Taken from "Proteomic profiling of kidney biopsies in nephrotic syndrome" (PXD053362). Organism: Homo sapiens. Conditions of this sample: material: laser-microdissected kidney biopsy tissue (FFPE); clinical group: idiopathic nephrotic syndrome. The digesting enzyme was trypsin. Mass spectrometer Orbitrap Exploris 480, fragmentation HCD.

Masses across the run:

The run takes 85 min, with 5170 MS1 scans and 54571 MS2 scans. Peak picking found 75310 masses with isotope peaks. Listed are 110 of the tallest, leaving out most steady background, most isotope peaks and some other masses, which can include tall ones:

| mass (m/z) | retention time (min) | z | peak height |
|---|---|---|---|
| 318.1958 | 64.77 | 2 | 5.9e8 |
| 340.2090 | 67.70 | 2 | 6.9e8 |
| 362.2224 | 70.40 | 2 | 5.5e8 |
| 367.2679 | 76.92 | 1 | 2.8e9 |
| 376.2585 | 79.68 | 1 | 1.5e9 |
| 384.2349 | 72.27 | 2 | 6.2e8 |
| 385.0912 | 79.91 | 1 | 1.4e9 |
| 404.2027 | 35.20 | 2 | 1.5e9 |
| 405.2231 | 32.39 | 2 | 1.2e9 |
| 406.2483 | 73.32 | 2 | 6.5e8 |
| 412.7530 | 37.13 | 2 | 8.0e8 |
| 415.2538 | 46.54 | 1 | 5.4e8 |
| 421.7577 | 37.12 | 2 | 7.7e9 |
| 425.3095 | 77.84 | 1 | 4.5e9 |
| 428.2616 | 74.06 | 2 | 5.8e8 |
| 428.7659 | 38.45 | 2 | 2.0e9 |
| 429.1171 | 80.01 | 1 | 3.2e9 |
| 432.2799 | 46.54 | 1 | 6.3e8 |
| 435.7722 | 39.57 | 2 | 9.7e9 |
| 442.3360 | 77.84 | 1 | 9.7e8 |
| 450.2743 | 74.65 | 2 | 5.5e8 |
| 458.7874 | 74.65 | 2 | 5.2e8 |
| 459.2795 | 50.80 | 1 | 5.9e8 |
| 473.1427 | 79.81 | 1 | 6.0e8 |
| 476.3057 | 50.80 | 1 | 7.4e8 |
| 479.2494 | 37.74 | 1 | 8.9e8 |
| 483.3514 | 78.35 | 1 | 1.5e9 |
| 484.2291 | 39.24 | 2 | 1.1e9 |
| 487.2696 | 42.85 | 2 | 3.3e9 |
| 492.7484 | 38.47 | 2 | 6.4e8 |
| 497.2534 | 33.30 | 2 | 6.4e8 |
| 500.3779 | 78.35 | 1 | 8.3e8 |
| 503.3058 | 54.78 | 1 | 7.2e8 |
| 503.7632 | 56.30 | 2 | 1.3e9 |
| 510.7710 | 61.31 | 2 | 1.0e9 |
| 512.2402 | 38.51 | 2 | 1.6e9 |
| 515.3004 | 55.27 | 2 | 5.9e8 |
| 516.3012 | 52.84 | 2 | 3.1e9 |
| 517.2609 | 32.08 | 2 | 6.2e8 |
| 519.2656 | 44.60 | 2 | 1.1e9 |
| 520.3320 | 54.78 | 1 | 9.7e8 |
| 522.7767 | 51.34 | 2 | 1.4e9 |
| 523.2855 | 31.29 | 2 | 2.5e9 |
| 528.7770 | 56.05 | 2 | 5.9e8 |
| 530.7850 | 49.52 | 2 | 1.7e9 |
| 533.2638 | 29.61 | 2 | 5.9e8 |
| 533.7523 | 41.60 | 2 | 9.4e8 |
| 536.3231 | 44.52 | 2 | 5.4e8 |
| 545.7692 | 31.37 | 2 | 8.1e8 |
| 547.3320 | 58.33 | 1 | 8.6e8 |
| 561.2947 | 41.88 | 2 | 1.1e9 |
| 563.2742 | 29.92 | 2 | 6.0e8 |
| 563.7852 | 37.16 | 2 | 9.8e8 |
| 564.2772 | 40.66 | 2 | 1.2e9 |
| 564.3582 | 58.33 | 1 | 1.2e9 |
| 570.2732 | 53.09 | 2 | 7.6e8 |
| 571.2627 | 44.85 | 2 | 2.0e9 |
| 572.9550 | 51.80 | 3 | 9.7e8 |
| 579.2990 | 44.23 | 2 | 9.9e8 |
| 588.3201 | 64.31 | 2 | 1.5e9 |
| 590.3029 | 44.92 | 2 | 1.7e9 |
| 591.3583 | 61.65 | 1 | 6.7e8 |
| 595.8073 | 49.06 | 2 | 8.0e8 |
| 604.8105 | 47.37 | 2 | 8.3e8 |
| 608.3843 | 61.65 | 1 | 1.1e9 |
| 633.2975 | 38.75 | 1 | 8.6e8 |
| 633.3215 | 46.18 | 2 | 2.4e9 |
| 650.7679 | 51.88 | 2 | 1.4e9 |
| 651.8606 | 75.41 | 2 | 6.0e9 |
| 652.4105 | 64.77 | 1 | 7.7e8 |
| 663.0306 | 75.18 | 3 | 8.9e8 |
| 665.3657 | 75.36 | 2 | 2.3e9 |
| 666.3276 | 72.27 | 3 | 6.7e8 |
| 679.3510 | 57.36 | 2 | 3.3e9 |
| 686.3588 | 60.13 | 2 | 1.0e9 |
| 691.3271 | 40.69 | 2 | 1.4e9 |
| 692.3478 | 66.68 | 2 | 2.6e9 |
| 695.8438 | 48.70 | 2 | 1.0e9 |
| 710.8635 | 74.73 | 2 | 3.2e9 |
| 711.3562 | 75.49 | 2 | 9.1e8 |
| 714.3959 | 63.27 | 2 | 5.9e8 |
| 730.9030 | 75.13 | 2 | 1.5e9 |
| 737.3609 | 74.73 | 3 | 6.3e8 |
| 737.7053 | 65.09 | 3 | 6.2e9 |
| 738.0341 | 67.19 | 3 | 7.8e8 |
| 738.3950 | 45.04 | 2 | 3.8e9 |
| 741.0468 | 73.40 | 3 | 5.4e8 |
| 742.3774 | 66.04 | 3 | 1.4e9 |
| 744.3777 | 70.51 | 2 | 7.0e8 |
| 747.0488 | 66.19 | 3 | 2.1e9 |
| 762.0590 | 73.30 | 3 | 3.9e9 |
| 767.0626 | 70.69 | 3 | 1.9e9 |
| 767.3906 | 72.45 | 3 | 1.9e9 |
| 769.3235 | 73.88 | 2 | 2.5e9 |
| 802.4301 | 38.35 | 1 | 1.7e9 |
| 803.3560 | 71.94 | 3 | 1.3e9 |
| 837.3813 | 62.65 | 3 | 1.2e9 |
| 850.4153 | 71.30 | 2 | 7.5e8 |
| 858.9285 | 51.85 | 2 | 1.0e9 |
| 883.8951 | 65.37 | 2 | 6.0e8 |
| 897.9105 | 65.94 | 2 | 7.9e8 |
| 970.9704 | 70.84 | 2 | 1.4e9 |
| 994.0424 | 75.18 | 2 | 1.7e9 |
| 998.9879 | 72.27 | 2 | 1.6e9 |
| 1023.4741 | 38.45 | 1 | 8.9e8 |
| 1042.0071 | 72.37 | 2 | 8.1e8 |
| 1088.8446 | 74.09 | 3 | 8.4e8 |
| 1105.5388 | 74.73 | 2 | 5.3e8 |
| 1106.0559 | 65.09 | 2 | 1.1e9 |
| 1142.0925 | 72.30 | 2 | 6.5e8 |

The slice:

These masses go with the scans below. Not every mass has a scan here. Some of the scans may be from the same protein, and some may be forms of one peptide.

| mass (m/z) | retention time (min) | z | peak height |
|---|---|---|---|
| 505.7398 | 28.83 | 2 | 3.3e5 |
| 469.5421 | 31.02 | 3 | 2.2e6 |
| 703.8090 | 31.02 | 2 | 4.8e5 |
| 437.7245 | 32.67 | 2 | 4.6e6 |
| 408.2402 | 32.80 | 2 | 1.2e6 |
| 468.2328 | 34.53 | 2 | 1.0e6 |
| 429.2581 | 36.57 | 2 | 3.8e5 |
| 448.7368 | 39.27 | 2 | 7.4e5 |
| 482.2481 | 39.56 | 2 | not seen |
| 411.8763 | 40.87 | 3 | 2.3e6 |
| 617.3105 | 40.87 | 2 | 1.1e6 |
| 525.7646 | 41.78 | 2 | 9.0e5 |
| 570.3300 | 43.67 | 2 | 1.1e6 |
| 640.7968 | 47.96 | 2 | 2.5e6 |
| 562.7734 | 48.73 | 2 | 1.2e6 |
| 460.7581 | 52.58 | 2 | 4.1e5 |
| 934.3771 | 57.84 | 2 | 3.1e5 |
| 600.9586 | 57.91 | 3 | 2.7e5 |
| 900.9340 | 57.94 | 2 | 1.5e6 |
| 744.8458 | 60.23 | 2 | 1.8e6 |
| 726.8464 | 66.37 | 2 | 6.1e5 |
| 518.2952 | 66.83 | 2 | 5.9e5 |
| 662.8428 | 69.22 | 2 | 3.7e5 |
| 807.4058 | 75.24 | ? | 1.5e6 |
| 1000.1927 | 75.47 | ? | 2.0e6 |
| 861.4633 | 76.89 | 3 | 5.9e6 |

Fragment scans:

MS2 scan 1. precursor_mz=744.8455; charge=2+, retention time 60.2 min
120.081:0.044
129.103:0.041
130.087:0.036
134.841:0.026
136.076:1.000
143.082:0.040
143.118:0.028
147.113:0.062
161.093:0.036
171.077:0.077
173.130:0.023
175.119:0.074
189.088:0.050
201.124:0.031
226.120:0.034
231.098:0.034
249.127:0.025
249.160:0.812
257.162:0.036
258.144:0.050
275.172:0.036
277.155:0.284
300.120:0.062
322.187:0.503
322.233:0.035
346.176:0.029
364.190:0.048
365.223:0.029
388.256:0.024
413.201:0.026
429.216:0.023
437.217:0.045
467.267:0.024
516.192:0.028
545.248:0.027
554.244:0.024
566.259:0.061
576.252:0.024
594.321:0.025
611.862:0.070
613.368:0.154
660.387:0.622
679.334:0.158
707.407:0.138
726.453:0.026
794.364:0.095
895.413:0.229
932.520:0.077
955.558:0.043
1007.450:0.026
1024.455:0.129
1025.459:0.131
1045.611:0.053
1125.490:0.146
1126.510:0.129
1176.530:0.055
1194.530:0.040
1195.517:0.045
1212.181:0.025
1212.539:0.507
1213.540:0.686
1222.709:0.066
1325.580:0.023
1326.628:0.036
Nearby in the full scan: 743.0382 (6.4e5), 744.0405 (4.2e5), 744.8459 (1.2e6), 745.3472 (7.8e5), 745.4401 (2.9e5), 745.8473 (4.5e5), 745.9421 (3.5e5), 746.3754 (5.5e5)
Candidate: YLSTETDIEDFR
Est. probability: 99%
Other candidates: nothing close
Source protein: Choline dehydrogenase, mitochondrial (CHDH, Q8NE62)
Peak identities: y1 175.119; y2 322.187; y3 437.217; y4 566.259; y5 679.334; y6 794.364; y7 895.413; y8 1024.455; y9 1125.490; y10 1212.539; b2 277.155; b3 364.190; y8-NH3 1007.450; y9-H2O++ 554.244; y10-H2O 1194.530; y10-NH3 1195.517; b3-H2O 346.176; a2 249.160; int ST-CO 161.093; int ST-H2O 171.077; int LS-CO 173.130; int ST 189.088; int LS 201.124; int TE 231.098; immonium F 120.081; immonium Y 136.076; y8 isotope 1025.459; y10 isotope 1213.540

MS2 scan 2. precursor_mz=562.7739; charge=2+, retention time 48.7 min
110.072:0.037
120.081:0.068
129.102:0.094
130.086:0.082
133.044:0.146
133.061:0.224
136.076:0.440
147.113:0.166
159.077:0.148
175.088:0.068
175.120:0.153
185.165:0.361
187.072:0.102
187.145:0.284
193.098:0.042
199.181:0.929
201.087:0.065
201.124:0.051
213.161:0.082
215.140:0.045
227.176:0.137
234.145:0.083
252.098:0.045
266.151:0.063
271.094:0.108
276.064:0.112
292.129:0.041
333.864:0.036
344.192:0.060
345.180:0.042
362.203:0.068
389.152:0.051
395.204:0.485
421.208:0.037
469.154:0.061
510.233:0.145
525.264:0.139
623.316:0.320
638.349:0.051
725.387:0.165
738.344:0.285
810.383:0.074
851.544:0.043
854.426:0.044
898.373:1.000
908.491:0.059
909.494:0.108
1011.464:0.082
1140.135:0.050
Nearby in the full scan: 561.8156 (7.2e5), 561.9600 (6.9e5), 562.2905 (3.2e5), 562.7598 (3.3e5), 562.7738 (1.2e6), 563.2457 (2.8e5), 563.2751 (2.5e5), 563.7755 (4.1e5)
Candidate: LIC[Carbamidomethyl]DIDGYR
Est. probability: 99%
Other candidates: nothing close
Source protein: Collagen alpha-1(IV) chain (COL4A1, P02462)
Peak identities: y1 175.120; y3 395.204; y4 510.233; y5 623.316; y6 738.344; y7 898.373; y8 1011.464; b2 227.176; a2 199.181; int C[Carbamidomethyl]D 276.064; int IC[Carbamidomethyl]D 389.152; immonium C(cam) 133.044; immonium Y 136.076

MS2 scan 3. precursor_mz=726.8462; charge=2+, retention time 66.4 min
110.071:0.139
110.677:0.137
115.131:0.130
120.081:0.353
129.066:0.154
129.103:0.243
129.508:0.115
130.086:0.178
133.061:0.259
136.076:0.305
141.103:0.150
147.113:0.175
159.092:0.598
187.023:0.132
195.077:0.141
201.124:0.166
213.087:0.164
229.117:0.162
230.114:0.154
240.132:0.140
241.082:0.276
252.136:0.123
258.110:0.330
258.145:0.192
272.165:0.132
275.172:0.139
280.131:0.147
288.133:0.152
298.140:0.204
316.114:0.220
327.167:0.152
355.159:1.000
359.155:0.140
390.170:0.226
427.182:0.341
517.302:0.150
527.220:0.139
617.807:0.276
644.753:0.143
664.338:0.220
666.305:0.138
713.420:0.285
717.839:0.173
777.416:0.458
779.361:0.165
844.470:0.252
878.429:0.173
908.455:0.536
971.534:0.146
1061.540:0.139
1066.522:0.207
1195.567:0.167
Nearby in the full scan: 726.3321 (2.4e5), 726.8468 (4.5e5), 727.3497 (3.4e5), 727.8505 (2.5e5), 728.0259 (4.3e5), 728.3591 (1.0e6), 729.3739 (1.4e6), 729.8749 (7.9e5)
Candidate: QETWMLM[Oxidation]ELQK
Est. probability: 99%
Other candidates: nothing close
Source protein: Desmoplakin (DSP, P15924)
Peak identities: y1 147.113; y2 275.172; y4 517.302; y5 664.338; y6 777.416; y7 908.455; y9 1195.567; b2 258.110; b3 359.155; y1-H2O 129.103; y1-NH3 130.086; y2-NH3 258.145; y6-CH4SO 713.420; b2-NH3 241.082; b4-H2O 527.220; a2 230.114; p-H2O++ 717.839; int LM[Oxidation]E 390.170; immonium W 159.092

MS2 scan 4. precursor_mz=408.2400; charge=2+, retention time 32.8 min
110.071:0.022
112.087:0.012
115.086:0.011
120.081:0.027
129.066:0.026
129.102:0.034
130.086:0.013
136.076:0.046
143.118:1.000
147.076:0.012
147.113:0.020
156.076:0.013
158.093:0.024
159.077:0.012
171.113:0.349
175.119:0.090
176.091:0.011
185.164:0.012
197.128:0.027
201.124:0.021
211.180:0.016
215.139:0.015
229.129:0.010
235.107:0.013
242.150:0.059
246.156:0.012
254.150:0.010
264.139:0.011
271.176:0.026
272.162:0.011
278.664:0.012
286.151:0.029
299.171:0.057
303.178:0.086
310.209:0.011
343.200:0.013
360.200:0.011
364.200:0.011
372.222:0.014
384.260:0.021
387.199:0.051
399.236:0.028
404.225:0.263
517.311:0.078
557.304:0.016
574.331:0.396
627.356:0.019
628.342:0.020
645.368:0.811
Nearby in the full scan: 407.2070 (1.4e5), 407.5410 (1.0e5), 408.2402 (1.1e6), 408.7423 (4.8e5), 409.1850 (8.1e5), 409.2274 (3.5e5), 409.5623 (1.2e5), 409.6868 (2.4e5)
Candidate: GIAGITGAR
Est. probability: 99%
Other candidates: nothing close
Source protein: Collagen alpha-1(III) chain (COL3A1, P02461)
Peak identities: y1 175.119; y2 246.156; y3 303.178; y4 404.225; y5 517.311; y6 574.331; y7 645.368; b2 171.113; b3 242.150; b4 299.171; y1-NH3 158.093; y2-NH3 229.129; y3-NH3 286.151; y4-NH3 387.199; y6-NH3 557.304; y6-H2O++ 278.664; y7-H2O 627.356; y7-NH3 628.342; a2 143.118; a4 271.176; p-H2O++ 399.236; int AG 129.066; int TG 159.077; int IT-H2O 197.128; int IT 215.139; int GIT-H2O 254.150; int GIT 272.162; int AGIT 343.200; immonium R-NH3 112.087

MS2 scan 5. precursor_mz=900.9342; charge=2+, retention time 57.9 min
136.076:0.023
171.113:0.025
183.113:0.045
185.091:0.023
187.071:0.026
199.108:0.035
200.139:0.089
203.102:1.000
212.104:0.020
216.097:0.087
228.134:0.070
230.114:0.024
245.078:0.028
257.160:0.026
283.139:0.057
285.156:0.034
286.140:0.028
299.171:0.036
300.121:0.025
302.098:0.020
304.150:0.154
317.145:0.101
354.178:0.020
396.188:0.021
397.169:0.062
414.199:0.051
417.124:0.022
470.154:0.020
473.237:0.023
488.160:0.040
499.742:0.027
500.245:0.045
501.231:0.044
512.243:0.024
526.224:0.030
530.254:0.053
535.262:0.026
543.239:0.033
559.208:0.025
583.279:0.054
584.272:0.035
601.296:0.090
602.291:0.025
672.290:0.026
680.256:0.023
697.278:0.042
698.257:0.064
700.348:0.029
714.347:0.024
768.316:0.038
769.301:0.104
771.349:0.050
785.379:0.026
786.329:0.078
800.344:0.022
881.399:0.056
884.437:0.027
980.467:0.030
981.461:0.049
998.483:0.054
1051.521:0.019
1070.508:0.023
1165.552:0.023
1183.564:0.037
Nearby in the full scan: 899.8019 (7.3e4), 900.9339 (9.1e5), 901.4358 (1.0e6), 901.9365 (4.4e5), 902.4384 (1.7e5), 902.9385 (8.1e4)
Candidate: QVADEGDALVAGGVSQTPS
Est. probability: 99%
Other candidates: nothing close
Source protein: Betaine--homocysteine S-methyltransferase 1 (BHMT, Q93088)
Peak identities: y2 203.102; y3 304.150; b2 228.134; b3 299.171; b4 414.199; b5 543.239; b8 786.329; b10 998.483; b13 1183.564; y2-H2O 185.091; y3-H2O 286.140; y5-H2O 501.231; y8-H2O 714.347; y9-H2O 785.379; y10-H2O 884.437; b4-H2O 396.188; b4-NH3 397.169; b7-H2O 697.278; b7-NH3 698.257; b8-H2O 768.316; b8-NH3 769.301; b9-H2O 881.399; b10-H2O 980.467; b10-NH3 981.461; b13-H2O 1165.552; a2 200.139; int VA 171.113; int AD 187.071; int TP 199.108; int QT-H2O 212.104; int SQ 216.097; int QT 230.114; int DE 245.078; int VAGG 285.156; int DEG 302.098; int SQT 317.145; int DEGD 417.124

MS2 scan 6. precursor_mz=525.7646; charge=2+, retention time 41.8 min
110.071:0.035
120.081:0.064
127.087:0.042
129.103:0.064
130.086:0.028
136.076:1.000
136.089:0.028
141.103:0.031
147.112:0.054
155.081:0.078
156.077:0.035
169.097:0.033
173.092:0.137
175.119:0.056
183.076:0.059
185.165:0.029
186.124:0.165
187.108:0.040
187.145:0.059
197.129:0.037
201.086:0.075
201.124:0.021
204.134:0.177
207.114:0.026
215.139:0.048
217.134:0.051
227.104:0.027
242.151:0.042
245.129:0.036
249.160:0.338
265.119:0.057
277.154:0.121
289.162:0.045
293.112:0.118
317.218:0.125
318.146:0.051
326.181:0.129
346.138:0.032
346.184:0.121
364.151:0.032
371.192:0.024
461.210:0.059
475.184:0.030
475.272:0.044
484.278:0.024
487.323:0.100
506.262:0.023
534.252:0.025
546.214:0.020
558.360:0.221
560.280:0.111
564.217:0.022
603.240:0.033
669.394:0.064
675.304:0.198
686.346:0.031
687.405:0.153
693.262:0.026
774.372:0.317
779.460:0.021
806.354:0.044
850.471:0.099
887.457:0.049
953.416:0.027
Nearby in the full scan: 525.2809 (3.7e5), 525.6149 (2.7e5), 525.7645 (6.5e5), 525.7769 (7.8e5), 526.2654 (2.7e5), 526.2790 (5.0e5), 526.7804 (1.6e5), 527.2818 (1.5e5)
Candidate: YLVDVDGNR
Est. probability: 99%
Other candidates: nothing close
Source protein: 4-aminobutyrate aminotransferase, mitochondrial (ABAT, P80404)
Peak identities: y1 175.119; y2 289.162; y3 346.184; y4 461.210; y5 560.280; y6 675.304; y7 774.372; y8 887.457; b2 277.154; a2 249.160; immonium Y 136.076

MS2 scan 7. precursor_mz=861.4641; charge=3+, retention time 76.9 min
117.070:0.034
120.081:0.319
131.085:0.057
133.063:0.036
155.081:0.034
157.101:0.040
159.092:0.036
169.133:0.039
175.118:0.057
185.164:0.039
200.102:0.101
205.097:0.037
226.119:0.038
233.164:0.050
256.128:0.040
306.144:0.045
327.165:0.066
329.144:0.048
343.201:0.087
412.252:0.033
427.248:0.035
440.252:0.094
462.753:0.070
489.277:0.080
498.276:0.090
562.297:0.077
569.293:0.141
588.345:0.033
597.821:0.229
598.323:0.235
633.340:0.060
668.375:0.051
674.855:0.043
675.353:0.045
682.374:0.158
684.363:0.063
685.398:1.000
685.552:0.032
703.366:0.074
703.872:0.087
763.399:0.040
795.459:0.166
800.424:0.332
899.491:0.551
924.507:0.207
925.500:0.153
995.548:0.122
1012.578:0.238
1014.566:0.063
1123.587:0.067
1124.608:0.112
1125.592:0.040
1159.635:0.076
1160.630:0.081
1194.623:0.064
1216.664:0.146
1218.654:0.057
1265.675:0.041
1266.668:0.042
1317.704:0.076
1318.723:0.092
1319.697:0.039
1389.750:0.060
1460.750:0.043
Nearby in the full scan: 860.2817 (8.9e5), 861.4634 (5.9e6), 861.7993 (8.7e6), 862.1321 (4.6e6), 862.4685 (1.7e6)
Candidate: PGTALELLEAQAATGFIVDPVSNLR
Est. probability: 99%
Other candidates: nothing close
Source protein: Desmoplakin (DSP, P15924)
Peak identities: y1 175.118; y4 489.277; y5 588.345; y6 685.398; y6++ 343.201; y7 800.424; y8 899.491; y9 1012.578; y10 1159.635; y11 1216.664; y12 1317.704; b2 155.081; b3 256.128; b4 327.165; b5 440.252; b6 569.293; b7 682.374; b8 795.459; b9 924.507; b10 995.548; b11 1123.587; b12 1194.623; b13 1265.675; y6-NH3 668.375; y9-NH3++ 498.276; a5 412.252; int AQ 200.102; int GF 205.097; int TGF 306.144; int EAQ 329.144; immonium F 120.081; y10 isotope 1160.630; b13 isotope 1266.668

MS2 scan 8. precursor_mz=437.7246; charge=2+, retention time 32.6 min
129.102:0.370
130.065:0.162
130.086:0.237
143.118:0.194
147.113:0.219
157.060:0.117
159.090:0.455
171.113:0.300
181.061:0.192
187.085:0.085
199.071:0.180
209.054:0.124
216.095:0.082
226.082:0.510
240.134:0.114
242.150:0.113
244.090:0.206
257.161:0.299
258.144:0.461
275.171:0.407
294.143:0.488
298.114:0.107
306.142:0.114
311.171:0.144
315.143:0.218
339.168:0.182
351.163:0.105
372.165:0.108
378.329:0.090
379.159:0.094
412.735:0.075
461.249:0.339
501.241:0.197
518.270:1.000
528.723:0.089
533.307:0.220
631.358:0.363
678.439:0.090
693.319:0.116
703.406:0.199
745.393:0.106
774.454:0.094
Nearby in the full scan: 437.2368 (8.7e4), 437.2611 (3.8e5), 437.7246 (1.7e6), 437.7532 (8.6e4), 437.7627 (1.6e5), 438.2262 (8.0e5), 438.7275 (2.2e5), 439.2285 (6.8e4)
Candidate: ENLGWQK
Est. probability: 99%
Other candidates: nothing close
Source protein: Desmoplakin (DSP, P15924)
Peak identities: y1 147.113; y2 275.171; y3 461.249; y4 518.270; y5 631.358; y6 745.393; b2 244.090; y1-H2O 129.102; y1-NH3 130.086; y2-H2O 257.161; y2-NH3 258.144; y4-NH3 501.241; b2-H2O 226.082; b3-H2O 339.168; a2 216.095; int LG-CO 143.118; int LG 171.113; int WQ 315.143; int GWQ 372.165; immonium W 159.090

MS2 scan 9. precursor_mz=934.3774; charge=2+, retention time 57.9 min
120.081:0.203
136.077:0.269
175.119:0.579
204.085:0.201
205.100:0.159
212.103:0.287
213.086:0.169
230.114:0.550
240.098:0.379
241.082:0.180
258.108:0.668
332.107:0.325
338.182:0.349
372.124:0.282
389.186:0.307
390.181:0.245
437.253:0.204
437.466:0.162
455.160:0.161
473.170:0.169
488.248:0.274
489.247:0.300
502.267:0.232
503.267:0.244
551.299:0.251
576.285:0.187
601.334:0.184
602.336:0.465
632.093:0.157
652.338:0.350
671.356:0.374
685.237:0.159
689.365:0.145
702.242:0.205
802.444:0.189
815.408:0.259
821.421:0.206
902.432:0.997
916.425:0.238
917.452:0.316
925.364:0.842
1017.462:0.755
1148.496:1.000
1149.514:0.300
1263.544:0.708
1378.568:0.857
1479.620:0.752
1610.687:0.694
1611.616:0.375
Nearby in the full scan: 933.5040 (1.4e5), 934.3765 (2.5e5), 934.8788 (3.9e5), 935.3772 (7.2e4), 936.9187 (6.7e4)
Candidate: QEMTDDMDSYTNVYR
Est. probability: 99%
Other candidates: nothing close
Source protein: Glycine N-acyltransferase-like protein 1 (GLYATL1, Q969I3) (or a close relative)
Peak identities: y1 175.119; y2 338.182; y3 437.253; y4 551.299; y5 652.338; y6 815.408; y7 902.432; y8 1017.462; y9 1148.496; y10 1263.544; y11 1378.568; y12 1479.620; b2 258.108; b2-H2O 240.098; b2-NH3 241.082; b3-NH3 372.124; b4-NH3 473.170; b6-H2O 702.242; a2 230.114; p-H2O++ 925.364; int TDD 332.107; immonium Y 136.077

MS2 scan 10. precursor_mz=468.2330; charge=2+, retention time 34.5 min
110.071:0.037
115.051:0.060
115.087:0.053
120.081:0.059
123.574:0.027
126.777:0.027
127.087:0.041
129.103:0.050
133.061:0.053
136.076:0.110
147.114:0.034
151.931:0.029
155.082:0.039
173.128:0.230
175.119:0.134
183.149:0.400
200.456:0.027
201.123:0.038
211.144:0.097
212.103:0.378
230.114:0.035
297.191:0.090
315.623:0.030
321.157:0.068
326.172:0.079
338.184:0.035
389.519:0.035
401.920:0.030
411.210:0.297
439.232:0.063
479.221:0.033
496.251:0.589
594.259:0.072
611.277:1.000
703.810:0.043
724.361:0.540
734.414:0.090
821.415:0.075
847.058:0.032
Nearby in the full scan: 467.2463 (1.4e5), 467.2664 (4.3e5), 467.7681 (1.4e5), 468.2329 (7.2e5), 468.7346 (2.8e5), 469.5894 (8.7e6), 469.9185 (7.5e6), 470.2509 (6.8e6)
Candidate: GGPLDGTYR
Est. probability: 99%
Other candidates: nothing close
Source protein: Carbonic anhydrase 2 (CA2, P00918)
Peak identities: y1 175.119; y2 338.184; y3 439.232; y4 496.251; y5 611.277; y6 724.361; y7 821.415; y7++ 411.210; b2 115.051; b3 212.103; y2-NH3 321.157; y5-NH3 594.259; b6-H2O 479.221; int GP-CO 127.087; int GP 155.082; int PL-CO 183.149; int PL 211.144; int PLD 326.172; immonium Y 136.076

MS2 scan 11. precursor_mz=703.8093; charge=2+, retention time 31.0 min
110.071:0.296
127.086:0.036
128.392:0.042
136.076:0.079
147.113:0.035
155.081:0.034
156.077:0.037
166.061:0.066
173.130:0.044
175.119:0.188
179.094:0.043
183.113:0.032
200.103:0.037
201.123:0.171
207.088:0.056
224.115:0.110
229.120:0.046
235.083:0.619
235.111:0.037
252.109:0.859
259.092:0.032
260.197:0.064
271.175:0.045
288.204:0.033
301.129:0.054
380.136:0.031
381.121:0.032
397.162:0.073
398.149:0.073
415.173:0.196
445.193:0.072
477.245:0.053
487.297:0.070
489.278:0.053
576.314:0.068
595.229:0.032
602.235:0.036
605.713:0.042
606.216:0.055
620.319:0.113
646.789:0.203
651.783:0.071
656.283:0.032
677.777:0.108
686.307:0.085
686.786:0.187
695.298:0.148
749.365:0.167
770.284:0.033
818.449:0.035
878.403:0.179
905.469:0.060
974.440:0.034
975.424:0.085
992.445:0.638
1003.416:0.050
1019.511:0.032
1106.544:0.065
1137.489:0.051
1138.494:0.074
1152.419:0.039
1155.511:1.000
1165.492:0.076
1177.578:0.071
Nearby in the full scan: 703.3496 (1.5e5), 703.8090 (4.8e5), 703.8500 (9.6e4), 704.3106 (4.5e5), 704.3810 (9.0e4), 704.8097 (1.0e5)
Candidate: NHYNEEMSNLR
Est. probability: 99%
Other candidates: nothing close
Source protein: Desmoplakin (DSP, P15924)
Peak identities: y1 175.119; y2 288.204; y4 489.278; y5 620.319; y6 749.365; y7 878.403; y8 992.445; y9 1155.511; y10++ 646.789; b2 252.109; b3 415.173; y2-NH3 271.175; y8-H2O 974.440; y8-NH3 975.424; y9-NH3 1138.494; b2-NH3 235.083; b3-H2O 397.162; b3-NH3 398.149; a2 224.115; p-NH3++ 695.298; int EE 259.092; int HY 301.129; immonium H 110.071; immonium Y 136.076
Another precursor seems to contribute: EVASNSELVQSSR (2+, m/z 703.35): b2 229.120; y4 477.245; y5 576.314; y8 905.469; y9 1019.511; y10 1106.544; y11 1177.578

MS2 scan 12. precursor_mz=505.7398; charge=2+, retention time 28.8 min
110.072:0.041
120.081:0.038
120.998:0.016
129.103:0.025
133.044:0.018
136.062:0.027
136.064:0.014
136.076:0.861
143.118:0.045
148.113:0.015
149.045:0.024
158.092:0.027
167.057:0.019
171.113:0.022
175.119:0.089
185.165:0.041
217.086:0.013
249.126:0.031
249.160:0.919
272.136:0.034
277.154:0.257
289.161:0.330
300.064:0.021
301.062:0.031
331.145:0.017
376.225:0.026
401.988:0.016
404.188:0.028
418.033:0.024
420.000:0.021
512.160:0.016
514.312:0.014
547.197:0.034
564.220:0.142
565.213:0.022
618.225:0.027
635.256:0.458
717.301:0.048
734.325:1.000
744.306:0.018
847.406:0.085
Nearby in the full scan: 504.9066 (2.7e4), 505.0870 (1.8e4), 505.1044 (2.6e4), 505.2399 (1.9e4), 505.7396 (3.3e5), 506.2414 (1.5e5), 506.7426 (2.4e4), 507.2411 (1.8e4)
Candidate: YIVAC[Carbamidomethyl]DNR
Est. probability: 99%
Other candidates: nothing close
Source protein: Non-secretory ribonuclease (RNASE2, P10153)
Peak identities: y1 175.119; y2 289.161; y3 404.188; y4 564.220; y5 635.256; y6 734.325; y7 847.406; b2 277.154; b3 376.225; y1-NH3 158.092; y2-NH3 272.136; y4-NH3 547.197; y5-NH3 618.225; y6-NH3 717.301; a2 249.160; int VA-CO 143.118; int VA 171.113; int VAC[Carbamidomethyl] 331.145; immonium C(cam) 133.044; immonium Y 136.076

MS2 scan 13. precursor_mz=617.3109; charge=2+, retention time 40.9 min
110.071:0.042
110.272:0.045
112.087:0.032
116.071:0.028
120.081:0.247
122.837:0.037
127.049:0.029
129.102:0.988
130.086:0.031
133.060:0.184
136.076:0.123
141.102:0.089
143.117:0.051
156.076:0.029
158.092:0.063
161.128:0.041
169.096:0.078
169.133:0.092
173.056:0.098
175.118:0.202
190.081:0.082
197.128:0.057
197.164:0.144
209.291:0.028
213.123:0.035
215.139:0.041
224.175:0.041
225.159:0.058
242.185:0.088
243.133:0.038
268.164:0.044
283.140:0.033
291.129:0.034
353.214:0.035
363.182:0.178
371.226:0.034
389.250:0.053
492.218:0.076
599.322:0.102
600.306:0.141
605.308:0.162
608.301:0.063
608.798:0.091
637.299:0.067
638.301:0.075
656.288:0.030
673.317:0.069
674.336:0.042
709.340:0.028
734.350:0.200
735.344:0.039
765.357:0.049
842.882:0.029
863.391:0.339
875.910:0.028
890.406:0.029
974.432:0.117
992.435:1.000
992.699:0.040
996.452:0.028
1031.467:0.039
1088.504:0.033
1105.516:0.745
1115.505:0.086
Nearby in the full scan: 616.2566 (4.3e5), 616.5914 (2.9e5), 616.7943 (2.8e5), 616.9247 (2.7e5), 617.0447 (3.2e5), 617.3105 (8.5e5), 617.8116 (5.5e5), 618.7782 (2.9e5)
Candidate: KLEEELEGMR
Est. probability: 99%
Other candidates: nothing close
Source protein: Desmoplakin (DSP, P15924)
Peak identities: y1 175.118; y3 363.182; y4 492.218; y5 605.308; y6 734.350; y7 863.391; y8 992.435; y9 1105.516; b2 242.185; b3 371.226; y1-NH3 158.092; y8-H2O 974.432; y9-NH3 1088.504; b2-H2O 224.175; b2-NH3 225.159; b3-H2O 353.214; p-H2O++ 608.301; p-NH3++ 608.798; int LE-CO 215.139; int LE 243.133; immonium R-NH3 112.087

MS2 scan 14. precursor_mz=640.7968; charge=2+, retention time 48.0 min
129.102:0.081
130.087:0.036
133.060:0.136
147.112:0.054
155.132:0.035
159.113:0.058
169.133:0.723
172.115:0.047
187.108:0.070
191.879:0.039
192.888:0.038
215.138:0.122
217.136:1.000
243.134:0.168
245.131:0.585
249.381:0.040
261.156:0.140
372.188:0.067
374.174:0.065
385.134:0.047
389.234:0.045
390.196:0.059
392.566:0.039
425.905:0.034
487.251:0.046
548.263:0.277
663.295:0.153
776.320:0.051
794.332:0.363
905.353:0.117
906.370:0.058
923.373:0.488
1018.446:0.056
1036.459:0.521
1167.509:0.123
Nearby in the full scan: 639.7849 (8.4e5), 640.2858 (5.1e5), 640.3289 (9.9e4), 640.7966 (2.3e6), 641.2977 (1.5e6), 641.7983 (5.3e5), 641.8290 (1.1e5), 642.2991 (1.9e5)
Candidate: LMIEMDGTENK
Est. probability: 99%
Other candidates: nothing close
Source protein: Alpha-enolase (ENO1, P06733)
Peak identities: y1 147.112; y2 261.156; y3 390.196; y5 548.263; y6 663.295; y7 794.332; y8 923.373; y9 1036.459; y10 1167.509; b2 245.131; b4 487.251; y1-H2O 129.102; y1-NH3 130.087; y3-H2O 372.188; y7-H2O 776.320; y9-H2O 1018.446; a2 217.136; int IE-CO 215.138; int IE 243.134; int MIE 374.174

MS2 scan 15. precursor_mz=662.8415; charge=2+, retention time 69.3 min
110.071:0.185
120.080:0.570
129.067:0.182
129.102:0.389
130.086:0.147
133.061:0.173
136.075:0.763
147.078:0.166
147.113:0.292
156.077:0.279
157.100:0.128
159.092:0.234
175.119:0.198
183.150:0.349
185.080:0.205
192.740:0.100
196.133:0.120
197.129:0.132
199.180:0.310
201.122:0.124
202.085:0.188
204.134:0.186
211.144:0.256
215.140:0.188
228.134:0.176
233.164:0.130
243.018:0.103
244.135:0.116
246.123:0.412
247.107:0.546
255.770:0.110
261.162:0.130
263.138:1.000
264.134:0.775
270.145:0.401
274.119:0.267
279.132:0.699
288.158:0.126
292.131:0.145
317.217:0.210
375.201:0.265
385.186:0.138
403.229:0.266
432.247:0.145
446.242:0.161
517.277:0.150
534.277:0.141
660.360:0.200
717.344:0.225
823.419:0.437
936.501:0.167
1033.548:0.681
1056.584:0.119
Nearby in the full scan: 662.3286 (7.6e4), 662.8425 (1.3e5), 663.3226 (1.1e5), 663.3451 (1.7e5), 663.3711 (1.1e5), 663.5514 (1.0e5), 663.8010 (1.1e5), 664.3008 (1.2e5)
Candidate: QYPLYDLDLGK
Est. probability: 99%
Other candidates: nothing close
Source protein: Desmoplakin (DSP, P15924)
Peak identities: y1 147.113; y2 204.134; y3 317.217; y4 432.247; y6 660.360; y7 823.419; y8 936.501; y9 1033.548; y9++ 517.277; b2 292.131; y1-H2O 129.102; y1-NH3 130.086; b2-H2O 274.119; a2 264.134; int PLYDLD 717.344; immonium Y 136.075

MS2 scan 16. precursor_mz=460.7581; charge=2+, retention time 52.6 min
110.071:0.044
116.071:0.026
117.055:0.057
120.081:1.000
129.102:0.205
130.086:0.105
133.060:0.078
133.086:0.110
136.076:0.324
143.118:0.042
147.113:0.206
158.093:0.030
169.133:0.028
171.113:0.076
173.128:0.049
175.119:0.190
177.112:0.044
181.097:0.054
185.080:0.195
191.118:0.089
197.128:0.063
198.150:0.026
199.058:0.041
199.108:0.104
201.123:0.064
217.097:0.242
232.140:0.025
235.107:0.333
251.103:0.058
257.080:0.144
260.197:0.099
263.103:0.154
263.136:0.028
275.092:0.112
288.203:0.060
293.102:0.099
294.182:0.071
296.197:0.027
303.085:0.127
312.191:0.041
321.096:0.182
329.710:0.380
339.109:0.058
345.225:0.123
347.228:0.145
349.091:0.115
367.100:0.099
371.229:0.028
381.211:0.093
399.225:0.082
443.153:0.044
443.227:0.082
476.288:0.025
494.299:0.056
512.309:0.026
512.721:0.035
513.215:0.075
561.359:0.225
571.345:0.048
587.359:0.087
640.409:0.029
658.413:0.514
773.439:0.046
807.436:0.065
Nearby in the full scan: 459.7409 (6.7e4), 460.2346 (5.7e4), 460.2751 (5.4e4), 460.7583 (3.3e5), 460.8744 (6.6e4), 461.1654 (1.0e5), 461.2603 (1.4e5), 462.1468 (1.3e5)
Candidate: FDPTISLK
Est. probability: 99%
Other candidates: nothing close
Source protein: Betaine--homocysteine S-methyltransferase 1 (BHMT, Q93088)
Peak identities: y1 147.113; y2 260.197; y3 347.228; y5 561.359; y6 658.413; y6++ 329.710; y7 773.439; b2 263.103; y1-H2O 129.102; y1-NH3 130.086; a2 235.107; int PT-CO 171.113; int IS-CO 173.128; int PT-H2O 181.097; int PT 199.108; int IS 201.123; int PTI-H2O 294.182; int PTI 312.191; int PTIS 399.225; int PTISL 512.309; immonium F 120.081

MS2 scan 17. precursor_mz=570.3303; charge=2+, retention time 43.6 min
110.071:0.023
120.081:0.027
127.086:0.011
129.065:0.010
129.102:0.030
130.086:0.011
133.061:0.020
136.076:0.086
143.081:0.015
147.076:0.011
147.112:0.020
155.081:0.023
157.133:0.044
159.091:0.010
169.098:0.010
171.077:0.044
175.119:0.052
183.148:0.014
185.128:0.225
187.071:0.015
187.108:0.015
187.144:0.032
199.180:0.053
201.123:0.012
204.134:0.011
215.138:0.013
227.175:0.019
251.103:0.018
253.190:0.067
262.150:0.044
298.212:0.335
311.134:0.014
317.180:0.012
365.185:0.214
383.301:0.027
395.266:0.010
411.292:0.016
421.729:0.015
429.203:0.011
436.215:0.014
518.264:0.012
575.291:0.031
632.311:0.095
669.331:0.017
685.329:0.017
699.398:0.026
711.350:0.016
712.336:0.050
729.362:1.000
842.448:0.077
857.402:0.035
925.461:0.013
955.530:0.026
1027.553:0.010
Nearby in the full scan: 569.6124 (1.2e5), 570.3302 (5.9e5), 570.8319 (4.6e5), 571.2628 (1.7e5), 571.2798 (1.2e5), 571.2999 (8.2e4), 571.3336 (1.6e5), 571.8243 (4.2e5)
Candidate: LAIIPGGGGTQR
Est. probability: 99%
Other candidates: nothing close
Source protein: Methylglutaconyl-CoA hydratase, mitochondrial (AUH, Q13825)
Peak identities: y1 175.119; y5 518.264; y6 575.291; y7 632.311; y8 729.362; y8++ 365.185; y9 842.448; y9++ 421.729; y10 955.530; b2 185.128; b3 298.212; b4 411.292; y8-H2O 711.350; y8-NH3 712.336; a2 157.133; a4 383.301; int PG-CO 127.086; int PG 155.081; int II-CO 199.180; int II 227.175; int AIIP 395.266

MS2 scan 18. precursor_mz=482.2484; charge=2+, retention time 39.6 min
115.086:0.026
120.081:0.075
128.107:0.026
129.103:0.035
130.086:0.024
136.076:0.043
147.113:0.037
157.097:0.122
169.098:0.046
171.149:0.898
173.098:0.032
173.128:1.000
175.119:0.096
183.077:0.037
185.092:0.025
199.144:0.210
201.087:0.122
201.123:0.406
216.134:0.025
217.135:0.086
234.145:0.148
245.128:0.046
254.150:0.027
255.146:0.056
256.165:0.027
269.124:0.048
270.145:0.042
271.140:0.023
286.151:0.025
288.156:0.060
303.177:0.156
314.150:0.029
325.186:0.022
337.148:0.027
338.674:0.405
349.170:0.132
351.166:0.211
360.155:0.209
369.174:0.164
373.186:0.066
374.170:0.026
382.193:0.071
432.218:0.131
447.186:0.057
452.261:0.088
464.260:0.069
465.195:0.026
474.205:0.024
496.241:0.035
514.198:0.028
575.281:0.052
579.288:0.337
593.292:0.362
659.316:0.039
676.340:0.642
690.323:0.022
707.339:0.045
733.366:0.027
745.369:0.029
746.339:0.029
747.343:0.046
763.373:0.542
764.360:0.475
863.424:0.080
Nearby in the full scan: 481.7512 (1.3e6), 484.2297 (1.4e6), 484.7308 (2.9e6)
Candidate: SLSPFEQR
Est. probability: 99%
Other candidates: nothing close
Source protein: Cytochrome b-c1 complex subunit 8 (UQCRQ, O14949)
Peak identities: y1 175.119; y2 303.177; y3 432.218; y4 579.288; y5 676.340; y5++ 338.674; y6 763.373; y6++ 382.193; b2 201.123; b3 288.156; y2-NH3 286.151; y5-NH3 659.316; y6-NH3 746.339; y6-H2O++ 373.186; b3-H2O 270.145; a2 173.128; int SP-CO 157.097; int SP 185.092; int PF-CO 217.135; int PF 245.128; int PFE 374.170; immonium F 120.081

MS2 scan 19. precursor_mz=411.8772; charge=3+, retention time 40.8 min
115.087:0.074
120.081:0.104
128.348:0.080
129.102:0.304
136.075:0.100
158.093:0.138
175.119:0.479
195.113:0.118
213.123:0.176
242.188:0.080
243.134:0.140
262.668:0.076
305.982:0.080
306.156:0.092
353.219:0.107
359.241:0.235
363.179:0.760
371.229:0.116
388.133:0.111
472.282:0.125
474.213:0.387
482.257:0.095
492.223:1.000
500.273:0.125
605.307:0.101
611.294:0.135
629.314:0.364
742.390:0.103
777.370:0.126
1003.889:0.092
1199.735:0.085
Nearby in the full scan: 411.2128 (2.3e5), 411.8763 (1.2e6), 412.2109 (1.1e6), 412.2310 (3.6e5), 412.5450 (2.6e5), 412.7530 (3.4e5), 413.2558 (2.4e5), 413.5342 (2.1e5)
Same neutral mass as scan 13, in a different charge state and at about the same time. Shared peaks include that scan's b2, b3, y1, y3, y4 and y5.
Candidate: KLEEELEGMR
Est. probability: 99%
Other candidates: nothing close
Source protein: Desmoplakin (DSP, P15924)
Peak identities: y1 175.119; y2 306.156; y3 363.179; y4 492.223; y5 605.307; b2 242.188; b3 371.229; b4 500.273; b5 629.314; b6 742.390; y1-NH3 158.093; y4-H2O 474.213; b3-H2O 353.219; b4-H2O 482.257; b5-H2O 611.294; int LE 243.134; int EEE 388.133

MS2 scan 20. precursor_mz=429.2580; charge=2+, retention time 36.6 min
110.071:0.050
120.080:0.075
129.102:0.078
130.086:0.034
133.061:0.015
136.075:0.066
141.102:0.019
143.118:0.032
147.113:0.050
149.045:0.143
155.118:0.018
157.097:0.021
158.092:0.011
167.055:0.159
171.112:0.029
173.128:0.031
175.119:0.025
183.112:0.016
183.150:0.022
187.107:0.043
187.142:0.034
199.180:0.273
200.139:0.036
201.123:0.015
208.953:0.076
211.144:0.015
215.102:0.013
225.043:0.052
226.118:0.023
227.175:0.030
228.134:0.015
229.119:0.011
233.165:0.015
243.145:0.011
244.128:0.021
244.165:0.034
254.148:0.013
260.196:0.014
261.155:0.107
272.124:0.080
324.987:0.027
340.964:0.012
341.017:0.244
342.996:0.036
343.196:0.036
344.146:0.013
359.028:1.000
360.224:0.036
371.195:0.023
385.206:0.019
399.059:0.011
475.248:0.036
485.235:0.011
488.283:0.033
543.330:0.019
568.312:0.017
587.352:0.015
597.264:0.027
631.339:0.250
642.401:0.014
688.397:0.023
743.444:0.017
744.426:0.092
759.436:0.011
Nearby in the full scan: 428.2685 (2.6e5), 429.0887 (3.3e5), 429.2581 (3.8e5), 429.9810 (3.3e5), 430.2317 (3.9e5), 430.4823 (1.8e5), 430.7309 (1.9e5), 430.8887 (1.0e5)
Candidate: IIGVDVNK
Est. probability: 99%
Other candidates: nothing close
Source protein: Alcohol dehydrogenase 6 (ADH6, P28332)
Peak identities: y1 147.113; y2 261.155; y3 360.224; y4 475.248; y6 631.339; y7 744.426; b2 227.175; y1-H2O 129.102; y1-NH3 130.086; y2-H2O 243.145; y2-NH3 244.128; y3-NH3 343.196; a2 199.180; int GVD 272.124; int GVDV 371.195; int IGVD 385.206

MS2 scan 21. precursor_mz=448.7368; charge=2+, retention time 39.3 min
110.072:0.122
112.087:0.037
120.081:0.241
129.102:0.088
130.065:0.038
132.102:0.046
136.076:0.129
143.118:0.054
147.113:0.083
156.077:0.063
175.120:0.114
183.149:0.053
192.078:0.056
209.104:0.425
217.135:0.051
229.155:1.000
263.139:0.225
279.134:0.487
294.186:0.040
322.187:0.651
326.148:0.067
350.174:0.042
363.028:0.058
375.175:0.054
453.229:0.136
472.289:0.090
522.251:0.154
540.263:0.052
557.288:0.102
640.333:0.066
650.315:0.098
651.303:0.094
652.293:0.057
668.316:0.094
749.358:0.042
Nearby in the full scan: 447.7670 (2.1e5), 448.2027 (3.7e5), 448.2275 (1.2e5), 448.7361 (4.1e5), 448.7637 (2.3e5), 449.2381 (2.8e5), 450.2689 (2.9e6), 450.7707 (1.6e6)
Candidate: AHLMSQPL
Est. probability: 99%
Other candidates: nothing close
Source protein: Betaine--homocysteine S-methyltransferase 1 (BHMT, Q93088)
Peak identities: y1 132.102; y2 229.155; b2 209.104; b3 322.187; b4 453.229; b5 540.263; b6 668.316; b5-H2O 522.251; b6-H2O 650.315; b6-NH3++ 326.148; immonium H 110.072

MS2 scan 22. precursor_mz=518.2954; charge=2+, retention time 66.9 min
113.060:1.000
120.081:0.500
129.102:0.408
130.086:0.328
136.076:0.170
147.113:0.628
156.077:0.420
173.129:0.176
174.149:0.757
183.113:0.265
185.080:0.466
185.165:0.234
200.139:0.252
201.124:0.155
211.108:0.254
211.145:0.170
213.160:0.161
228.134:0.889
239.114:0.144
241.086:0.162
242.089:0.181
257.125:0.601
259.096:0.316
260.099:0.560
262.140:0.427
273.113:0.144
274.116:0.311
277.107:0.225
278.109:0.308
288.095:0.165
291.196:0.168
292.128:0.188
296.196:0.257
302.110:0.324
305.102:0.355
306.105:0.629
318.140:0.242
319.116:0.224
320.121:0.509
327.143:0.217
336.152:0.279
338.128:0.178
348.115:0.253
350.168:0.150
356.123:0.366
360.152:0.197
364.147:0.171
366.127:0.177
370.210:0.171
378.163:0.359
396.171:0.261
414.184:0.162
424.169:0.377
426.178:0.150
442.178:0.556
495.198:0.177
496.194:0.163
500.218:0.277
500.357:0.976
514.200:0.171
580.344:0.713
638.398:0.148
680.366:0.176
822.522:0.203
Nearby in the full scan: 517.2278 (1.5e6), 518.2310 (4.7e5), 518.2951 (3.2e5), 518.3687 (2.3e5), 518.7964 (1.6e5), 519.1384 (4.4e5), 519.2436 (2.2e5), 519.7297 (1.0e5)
Candidate: LNLDPLITH
Est. probability: 99%
Other candidates: nothing close
Source protein: Alcohol dehydrogenase 6 (ADH6, P28332)
Peak identities: y1 156.077; y2 257.125; y3 370.210; y5 580.344; b2 228.134; y2-H2O 239.114; b2-NH3 211.108; a2 200.139

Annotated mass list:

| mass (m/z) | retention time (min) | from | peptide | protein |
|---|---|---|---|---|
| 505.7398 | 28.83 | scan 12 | YIVAC[Carbamidomethyl]DNR | RNASE2 |
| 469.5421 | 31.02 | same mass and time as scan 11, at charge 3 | NHYNEEMSNLR | DSP |
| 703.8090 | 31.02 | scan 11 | NHYNEEMSNLR | DSP |
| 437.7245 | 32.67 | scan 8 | ENLGWQK | DSP |
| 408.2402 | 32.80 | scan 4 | GIAGITGAR | COL3A1 |
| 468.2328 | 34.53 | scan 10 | GGPLDGTYR | CA2 |
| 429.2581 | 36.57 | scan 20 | IIGVDVNK | ADH6 |
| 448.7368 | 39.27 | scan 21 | AHLMSQPL | BHMT |
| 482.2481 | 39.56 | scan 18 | SLSPFEQR | UQCRQ |
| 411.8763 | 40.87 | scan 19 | KLEEELEGMR | DSP |
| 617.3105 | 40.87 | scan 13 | KLEEELEGMR | DSP |
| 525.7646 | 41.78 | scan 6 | YLVDVDGNR | ABAT |
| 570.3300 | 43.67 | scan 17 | LAIIPGGGGTQR | AUH |
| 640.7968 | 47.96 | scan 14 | LMIEMDGTENK | ENO1 |
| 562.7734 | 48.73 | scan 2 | LIC[Carbamidomethyl]DIDGYR | COL4A1 |
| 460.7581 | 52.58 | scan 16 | FDPTISLK | BHMT |
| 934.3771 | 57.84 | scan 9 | QEMTDDMDSYTNVYR | GLYATL1 (or a close relative) |
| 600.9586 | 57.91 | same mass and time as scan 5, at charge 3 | QVADEGDALVAGGVSQTPS | BHMT |
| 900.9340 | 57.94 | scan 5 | QVADEGDALVAGGVSQTPS | BHMT |
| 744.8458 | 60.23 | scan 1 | YLSTETDIEDFR | CHDH |
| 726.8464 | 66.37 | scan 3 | QETWMLM[Oxidation]ELQK | DSP |
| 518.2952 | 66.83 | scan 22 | LNLDPLITH | ADH6 |
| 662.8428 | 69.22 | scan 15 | QYPLYDLDLGK | DSP |
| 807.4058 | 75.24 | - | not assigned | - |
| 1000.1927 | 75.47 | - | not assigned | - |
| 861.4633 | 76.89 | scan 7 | PGTALELLEAQAATGFIVDPVSNLR | DSP |

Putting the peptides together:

- Scans 3, 7, 8, 11, 13, 15 and 19: 6 peptides of Desmoplakin (DSP, P15924). These scans cover residues 664-674, 845-855, 1151-1157, 1197-1207, 1593-1602 and 2285-2309 of its 2871 residues.
- Scans 5, 16 and 21: 3 peptides of Betaine--homocysteine S-methyltransferase 1 (BHMT, Q93088). These scans cover residues 109-127, 219-226 and 242-249 of its 406 residues.
- Scans 20 and 22: 2 peptides of Alcohol dehydrogenase 6 (ADH6, P28332). These scans cover residues 220-227 and 341-349 of its 368 residues.